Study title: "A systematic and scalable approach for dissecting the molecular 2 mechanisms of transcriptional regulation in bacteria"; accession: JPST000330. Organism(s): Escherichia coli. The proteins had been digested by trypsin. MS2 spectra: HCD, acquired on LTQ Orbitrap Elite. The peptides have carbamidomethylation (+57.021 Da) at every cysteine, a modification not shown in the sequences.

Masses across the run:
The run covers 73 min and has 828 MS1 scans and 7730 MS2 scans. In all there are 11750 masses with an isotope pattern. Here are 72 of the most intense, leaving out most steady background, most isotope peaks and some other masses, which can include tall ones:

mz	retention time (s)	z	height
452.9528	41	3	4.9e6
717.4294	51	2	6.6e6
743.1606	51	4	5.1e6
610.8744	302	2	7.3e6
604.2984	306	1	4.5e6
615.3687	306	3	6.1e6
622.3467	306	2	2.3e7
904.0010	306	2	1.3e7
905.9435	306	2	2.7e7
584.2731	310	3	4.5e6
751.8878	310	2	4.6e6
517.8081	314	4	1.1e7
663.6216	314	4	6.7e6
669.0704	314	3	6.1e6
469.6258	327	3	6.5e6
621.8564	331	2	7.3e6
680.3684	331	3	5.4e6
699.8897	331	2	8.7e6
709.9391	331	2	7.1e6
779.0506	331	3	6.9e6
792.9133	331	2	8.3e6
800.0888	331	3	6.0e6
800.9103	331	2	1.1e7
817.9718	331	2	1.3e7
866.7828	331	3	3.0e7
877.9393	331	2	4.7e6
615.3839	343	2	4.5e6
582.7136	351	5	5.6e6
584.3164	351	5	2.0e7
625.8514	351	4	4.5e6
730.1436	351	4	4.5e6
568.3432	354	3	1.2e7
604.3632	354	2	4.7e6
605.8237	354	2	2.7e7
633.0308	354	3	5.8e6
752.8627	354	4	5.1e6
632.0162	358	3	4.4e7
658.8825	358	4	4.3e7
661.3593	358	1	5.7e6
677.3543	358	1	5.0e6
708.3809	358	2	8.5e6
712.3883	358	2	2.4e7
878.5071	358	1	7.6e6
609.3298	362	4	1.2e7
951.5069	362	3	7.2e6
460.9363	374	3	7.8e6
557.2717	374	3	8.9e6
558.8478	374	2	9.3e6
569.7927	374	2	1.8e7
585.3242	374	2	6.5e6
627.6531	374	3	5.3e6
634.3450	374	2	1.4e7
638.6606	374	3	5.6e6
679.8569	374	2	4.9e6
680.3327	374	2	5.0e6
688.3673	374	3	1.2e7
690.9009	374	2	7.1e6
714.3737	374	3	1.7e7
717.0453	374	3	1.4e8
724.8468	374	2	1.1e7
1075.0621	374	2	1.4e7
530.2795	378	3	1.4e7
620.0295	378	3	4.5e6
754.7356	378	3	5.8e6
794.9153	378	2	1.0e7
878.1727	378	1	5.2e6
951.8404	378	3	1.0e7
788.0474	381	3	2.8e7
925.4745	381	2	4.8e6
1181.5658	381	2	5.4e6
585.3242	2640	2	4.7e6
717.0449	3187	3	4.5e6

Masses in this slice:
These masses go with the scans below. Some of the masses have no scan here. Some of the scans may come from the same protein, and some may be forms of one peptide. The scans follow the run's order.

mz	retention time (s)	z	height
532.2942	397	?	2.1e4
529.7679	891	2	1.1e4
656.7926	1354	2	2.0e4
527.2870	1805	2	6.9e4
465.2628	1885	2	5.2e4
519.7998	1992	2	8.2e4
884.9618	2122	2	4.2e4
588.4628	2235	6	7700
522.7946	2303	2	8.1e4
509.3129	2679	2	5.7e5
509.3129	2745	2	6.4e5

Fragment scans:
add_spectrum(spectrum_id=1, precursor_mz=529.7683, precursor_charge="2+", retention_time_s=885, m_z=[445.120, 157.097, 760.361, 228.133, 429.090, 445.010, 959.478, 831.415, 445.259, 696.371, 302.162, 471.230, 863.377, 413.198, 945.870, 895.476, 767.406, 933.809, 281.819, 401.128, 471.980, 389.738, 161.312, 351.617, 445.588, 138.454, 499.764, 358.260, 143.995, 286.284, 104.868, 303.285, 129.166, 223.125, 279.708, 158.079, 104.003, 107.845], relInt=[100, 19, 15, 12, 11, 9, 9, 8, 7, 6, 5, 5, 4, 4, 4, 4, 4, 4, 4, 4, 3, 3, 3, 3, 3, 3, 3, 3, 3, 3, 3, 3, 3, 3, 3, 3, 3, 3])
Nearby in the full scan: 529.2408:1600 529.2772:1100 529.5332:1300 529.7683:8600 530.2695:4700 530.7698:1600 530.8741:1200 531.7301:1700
Top candidate: VGAATEVEM(+15.99)K(+8.01)
Assignment confidence: 99%
From: Chaperonin GroEL (groEL, P0A6F7)
Matched peaks: 157.097 b_2+ | 760.361 y_6+ | 228.133 b_3+ | 959.478 y_9+ | 831.415 y_7+ | 302.162 y_2+ | 471.230 y_9-H2O++ | 413.198 y_3-H2O+ | 767.406 y_7-CH4SO+

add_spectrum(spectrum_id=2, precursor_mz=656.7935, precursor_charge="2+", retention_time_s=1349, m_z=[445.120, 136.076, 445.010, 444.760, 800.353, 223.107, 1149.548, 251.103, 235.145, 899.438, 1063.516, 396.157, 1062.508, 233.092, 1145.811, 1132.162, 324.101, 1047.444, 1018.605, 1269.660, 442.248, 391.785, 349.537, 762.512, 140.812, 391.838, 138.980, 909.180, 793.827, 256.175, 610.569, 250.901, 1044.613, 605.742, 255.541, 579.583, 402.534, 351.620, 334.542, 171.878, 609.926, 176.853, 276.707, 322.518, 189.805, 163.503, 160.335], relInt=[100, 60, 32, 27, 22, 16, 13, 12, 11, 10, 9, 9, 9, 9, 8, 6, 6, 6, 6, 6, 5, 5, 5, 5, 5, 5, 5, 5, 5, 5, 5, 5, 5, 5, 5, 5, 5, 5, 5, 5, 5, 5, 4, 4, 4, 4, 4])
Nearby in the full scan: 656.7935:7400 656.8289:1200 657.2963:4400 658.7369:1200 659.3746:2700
Top candidate: YSYVDENGETK(+8.01)
Assignment confidence: 70%
From: DNA-binding protein H-NS (hns, P0ACG0), if the peptide is right
Matched peaks: 136.076 imm. Y | 800.353 y_7+ | 223.107 a_2+ | 251.103 b_2+ | 396.157 b_3-H2O+ | 233.092 b_2-H2O+ | 442.248 y_4+ | 256.175 y_2+

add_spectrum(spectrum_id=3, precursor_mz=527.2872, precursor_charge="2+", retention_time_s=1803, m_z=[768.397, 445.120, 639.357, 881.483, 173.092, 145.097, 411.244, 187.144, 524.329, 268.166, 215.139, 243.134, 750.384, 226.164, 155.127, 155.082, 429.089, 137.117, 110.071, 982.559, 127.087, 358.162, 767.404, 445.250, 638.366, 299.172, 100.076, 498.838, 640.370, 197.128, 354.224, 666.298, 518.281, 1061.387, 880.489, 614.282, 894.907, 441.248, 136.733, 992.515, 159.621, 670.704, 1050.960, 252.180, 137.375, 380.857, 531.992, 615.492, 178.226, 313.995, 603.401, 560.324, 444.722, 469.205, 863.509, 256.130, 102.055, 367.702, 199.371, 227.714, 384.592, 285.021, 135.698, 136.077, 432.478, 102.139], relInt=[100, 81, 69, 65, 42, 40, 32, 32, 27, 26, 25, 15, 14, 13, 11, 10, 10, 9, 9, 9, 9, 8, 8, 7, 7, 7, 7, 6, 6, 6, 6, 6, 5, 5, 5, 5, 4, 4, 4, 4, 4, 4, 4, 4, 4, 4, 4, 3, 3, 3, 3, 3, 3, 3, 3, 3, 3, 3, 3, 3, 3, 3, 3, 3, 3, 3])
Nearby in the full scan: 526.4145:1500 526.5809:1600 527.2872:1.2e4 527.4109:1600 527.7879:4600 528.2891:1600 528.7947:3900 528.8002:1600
Top candidate: ATLEDLGQAK(+8.01)
Assignment confidence: 99%
From: Chaperonin GroEL (groEL, P0A6F7)
Matched peaks: 768.397 y_7+ | 639.357 y_6+ | 881.483 y_8+ | 173.092 b_2+ | 145.097 a_2+ | 411.244 y_4+ | 187.144 int. TL-CO | 524.329 y_5+ | 268.166 b_3-H2O+ | 215.139 int. TL | 243.134 int. LE | 750.384 y_7-H2O+ | 226.164 y_2+ | 155.127 y_1+ | 155.082 b_2-H2O+ | 137.117 y_1-H2O+ | 358.162 int. LED | 299.172 int. LGQ | 197.128 int. TL-H2O | 354.224 y_3+ | 518.281 prec-H2O++ | 441.248 y_8++ | 102.055 imm. E

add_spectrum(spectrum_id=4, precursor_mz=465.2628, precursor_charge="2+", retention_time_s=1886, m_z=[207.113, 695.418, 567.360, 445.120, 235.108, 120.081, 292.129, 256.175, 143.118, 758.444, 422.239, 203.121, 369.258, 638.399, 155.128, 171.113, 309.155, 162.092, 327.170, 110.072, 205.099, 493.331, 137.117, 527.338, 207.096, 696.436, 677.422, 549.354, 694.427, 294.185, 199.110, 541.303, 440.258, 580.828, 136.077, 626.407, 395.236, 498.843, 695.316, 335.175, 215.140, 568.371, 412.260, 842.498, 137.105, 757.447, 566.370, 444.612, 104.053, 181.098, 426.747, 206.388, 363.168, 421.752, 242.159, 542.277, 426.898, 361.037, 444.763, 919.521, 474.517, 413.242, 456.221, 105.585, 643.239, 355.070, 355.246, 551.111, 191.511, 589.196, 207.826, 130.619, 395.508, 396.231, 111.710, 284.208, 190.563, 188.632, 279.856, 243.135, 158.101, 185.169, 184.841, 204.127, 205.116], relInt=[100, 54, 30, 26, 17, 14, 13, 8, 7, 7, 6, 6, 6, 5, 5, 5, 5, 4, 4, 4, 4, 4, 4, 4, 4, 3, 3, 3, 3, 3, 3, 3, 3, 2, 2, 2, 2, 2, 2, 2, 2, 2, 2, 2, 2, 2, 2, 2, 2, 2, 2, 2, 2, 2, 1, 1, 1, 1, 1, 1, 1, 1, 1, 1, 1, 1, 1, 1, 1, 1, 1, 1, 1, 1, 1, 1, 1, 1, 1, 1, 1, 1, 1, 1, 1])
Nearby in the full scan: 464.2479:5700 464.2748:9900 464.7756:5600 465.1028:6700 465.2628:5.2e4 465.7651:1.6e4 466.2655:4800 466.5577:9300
Top candidate: SFGAPTITK(+8.01)
Assignment confidence: 99%
From: Chaperonin GroEL (groEL, P0A6F7)
Matched peaks: 207.113 a_2+ | 695.418 y_7+ | 567.360 y_5+ | 235.108 b_2+ | 120.081 imm. F | 292.129 b_3+ | 256.175 y_2+ | 369.258 y_3+ | 638.399 y_6+ | 155.128 y_1+ | 171.113 int. PT-CO | 205.099 int. FG | 137.117 y_1-H2O+ | 549.354 y_5-H2O+ | 199.110 int. PT | 215.140 int. TI | 842.498 y_8+ | 181.098 int. PT-H2O | 363.168 b_4+ | 421.752 y_8++ | 413.242 int. PTIT

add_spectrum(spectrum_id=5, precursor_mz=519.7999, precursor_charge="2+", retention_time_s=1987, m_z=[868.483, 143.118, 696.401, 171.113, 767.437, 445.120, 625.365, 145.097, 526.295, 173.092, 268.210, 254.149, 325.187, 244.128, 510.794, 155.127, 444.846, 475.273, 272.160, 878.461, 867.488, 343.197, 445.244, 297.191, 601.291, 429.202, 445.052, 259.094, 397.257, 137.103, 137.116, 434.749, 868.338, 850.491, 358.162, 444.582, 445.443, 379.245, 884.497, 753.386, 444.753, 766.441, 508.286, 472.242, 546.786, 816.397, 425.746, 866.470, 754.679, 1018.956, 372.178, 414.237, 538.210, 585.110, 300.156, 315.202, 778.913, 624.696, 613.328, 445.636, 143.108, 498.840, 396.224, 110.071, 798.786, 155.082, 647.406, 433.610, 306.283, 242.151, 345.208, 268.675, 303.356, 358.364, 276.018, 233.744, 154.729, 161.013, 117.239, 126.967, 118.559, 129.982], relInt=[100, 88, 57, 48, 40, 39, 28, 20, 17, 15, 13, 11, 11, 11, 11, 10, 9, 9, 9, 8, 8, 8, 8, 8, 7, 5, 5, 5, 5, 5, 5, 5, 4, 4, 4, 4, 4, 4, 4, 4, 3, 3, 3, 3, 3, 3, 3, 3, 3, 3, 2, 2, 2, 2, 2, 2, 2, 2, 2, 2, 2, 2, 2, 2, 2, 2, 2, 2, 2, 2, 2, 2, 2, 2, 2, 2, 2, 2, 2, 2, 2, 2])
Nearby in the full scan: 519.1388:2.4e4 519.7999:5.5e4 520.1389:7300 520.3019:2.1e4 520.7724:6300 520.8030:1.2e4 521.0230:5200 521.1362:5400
Top candidate: AVTAAVEELK(+8.01)
Assignment confidence: 99%
From: Chaperonin GroEL (groEL, P0A6F7)
Matched peaks: 868.483 y_8+ | 143.118 a_2+ | 696.401 y_6+ | 171.113 b_2+ | 767.437 y_7+ | 625.365 y_5+ | 145.097 int. TA-CO | 526.295 y_4+ | 173.092 int. TA | 268.210 y_2+ | 254.149 b_3-H2O+ | 325.187 b_4-H2O+ | 244.128 int. TAA | 510.794 prec-H2O++ | 155.127 y_1+ | 475.273 y_9-H2O++ | 272.160 b_3+ | 343.197 b_4+ | 259.094 int. EE | 397.257 y_3+ | 137.116 y_1-H2O+ | 434.749 y_8++ | 358.162 int. VEE | 379.245 y_3-H2O+ | 753.386 b_8-H2O+ | 508.286 y_4-H2O+ | 425.746 y_8-H2O++ | 866.470 b_9-H2O+ | 372.178 int. EEL | 414.237 b_5+ | 300.156 int. AVE | 315.202 a_4+ | 396.224 b_5-H2O+ | 155.082 int. TA-H2O | 242.151 int. AAV

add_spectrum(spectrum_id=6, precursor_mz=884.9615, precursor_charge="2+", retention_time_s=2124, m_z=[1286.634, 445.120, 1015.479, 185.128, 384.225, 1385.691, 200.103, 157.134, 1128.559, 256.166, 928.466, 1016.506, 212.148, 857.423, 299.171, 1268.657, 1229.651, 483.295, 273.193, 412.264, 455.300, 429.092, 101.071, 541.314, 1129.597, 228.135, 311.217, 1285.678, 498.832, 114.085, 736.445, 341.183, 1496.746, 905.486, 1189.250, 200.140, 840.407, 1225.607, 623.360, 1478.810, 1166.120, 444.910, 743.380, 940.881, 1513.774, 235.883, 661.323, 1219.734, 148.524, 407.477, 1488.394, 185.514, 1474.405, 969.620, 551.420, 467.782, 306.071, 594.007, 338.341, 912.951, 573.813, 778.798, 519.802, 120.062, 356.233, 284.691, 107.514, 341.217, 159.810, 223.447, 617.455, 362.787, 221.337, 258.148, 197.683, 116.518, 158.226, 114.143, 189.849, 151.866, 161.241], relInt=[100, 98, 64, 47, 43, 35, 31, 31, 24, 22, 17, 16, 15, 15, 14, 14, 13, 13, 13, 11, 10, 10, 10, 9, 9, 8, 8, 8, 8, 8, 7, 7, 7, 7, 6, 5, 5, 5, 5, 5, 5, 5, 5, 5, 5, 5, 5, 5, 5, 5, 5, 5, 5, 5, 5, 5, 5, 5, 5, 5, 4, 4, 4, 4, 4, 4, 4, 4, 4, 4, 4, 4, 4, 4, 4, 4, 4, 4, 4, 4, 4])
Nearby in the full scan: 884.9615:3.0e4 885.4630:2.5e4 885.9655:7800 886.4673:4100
Top candidate: AIAQVGTISANSDETVGK(+8.01)
Assignment confidence: 99%
From: Chaperonin GroEL (groEL, P0A6F7)
Matched peaks: 1286.634 y_13+ | 1015.479 y_10+ | 185.128 b_2+ | 384.225 b_4+ | 1385.691 y_14+ | 200.103 int. AQ | 157.134 a_2+ | 1128.559 y_11+ | 256.166 b_3+ | 212.148 y_2+ | 857.423 y_8+ | 299.171 int. AQV | 483.295 b_5+ | 412.264 y_4+ | 455.300 a_5+ | 101.071 imm. Q | 541.314 y_5+ | 228.135 int. QV | 311.217 y_3+ | 736.445 b_8-H2O+ | 1496.746 y_15-NH3+ | 200.140 int. QV-CO | 623.360 b_7-H2O+ | 743.380 y_7+ | 1513.774 y_15+ | 258.148 int. VGT

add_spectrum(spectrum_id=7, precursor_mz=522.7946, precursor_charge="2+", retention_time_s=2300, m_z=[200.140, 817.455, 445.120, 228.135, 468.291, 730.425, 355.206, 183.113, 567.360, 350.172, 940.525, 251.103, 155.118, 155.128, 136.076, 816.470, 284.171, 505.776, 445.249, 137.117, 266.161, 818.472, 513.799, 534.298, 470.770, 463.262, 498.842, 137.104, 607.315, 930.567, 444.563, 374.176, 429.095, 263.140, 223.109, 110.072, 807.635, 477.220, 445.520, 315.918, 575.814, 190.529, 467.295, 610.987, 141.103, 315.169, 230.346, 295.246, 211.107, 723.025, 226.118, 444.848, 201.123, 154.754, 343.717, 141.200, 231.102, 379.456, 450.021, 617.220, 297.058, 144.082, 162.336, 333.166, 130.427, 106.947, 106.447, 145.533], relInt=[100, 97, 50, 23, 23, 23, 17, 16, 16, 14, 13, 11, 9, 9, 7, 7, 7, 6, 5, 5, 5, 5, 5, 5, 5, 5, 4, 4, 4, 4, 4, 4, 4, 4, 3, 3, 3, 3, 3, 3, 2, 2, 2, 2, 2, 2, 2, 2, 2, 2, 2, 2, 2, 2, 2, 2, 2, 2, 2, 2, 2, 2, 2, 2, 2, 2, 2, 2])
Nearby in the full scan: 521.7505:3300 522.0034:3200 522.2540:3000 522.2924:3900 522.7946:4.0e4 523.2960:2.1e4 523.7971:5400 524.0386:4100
Top candidate: NLSYVLAEK(+8.01)
Assignment confidence: 99%
From: Uncharacterized HTH-type transcriptional regulator YieP (yieP, P31475)
Matched peaks: 200.140 a_2+ | 817.455 y_7+ | 228.135 b_2+ | 468.291 y_4+ | 730.425 y_6+ | 355.206 y_3+ | 183.113 int. LS-H2O | 567.360 y_5+ | 350.172 int. SYV | 251.103 int. SY | 155.128 y_1+ | 136.076 imm. Y | 284.171 y_2+ | 137.117 y_1-H2O+ | 266.161 y_2-H2O+ | 263.140 int. YV | 223.109 int. SY-CO | 315.169 b_3+ | 211.107 b_2-NH3+ | 201.123 int. LS

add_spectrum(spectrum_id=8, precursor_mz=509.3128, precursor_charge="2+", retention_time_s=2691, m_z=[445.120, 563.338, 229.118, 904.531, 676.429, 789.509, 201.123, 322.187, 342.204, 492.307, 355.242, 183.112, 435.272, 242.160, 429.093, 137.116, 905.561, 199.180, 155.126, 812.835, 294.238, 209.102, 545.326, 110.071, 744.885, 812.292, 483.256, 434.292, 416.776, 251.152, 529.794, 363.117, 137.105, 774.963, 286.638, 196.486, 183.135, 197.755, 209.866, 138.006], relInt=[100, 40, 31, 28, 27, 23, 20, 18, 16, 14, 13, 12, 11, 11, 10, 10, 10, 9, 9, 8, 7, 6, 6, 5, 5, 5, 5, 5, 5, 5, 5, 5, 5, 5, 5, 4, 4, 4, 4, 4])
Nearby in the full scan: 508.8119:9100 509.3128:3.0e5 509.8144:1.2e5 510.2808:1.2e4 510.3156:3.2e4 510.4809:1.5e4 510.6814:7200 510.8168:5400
Top candidate: IDILIGTHK(+8.01)
Assignment confidence: 99%
From: Transcription-repair-coupling factor (mfd, P30958)
Matched peaks: 563.338 y_5+ | 229.118 b_2+ | 904.531 y_8+ | 789.509 y_7+ | 201.123 a_2+ | 342.204 b_3+ | 137.116 y_1-H2O+ | 155.126 y_1+ | 545.326 y_5-H2O+ | 110.071 imm. H

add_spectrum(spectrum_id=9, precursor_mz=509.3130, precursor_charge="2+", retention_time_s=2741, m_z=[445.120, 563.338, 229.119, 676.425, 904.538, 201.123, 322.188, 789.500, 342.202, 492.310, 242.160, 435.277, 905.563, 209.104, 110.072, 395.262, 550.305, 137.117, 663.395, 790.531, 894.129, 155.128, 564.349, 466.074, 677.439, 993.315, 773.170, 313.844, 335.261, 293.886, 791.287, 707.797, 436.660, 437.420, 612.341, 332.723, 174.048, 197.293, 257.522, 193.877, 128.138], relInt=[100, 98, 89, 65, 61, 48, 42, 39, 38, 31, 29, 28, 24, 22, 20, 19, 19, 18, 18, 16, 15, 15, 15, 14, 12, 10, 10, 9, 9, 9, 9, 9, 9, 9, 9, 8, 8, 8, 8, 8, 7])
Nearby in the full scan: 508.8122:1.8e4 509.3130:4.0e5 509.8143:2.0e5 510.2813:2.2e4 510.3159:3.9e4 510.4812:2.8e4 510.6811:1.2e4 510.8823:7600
Same precursor as scan 8. The peaks in common include scan 8's b_2+, b_3+, y_1+, y_5+, y_7+ and y_8+.
Top candidate: IDILIGTHK(+8.01)
Assignment confidence: 99%
From: Transcription-repair-coupling factor (mfd, P30958)
Matched peaks: 563.338 y_5+ | 229.119 b_2+ | 676.425 y_6+ | 904.538 y_8+ | 201.123 a_2+ | 789.500 y_7+ | 342.202 b_3+ | 110.072 imm. H | 395.262 y_7++ | 137.117 y_1-H2O+ | 155.128 y_1+

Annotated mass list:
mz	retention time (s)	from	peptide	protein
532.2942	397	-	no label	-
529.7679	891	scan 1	VGAATEVEM(+15.99)K(+8.01)	groEL
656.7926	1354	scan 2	YSYVDENGETK(+8.01) (uncertain)	hns, if the peptide is right
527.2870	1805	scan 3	ATLEDLGQAK(+8.01)	groEL
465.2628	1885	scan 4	SFGAPTITK(+8.01)	groEL
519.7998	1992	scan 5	AVTAAVEELK(+8.01)	groEL
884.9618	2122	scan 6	AIAQVGTISANSDETVGK(+8.01)	groEL
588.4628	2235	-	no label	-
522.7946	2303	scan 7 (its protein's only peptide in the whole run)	NLSYVLAEK(+8.01)	yieP (rests on one peptide)
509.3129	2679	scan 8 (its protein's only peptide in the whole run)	IDILIGTHK(+8.01)	mfd (rests on one peptide)
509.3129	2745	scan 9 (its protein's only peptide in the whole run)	IDILIGTHK(+8.01)	mfd (rests on one peptide)

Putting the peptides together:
- Scans 1, 3, 4, 5 and 6: 5 peptides of Chaperonin GroEL (groEL, P0A6F7). These scans cover residues 43-51, 123-132, 143-160, 312-321 and 381-390 of its 548 residues.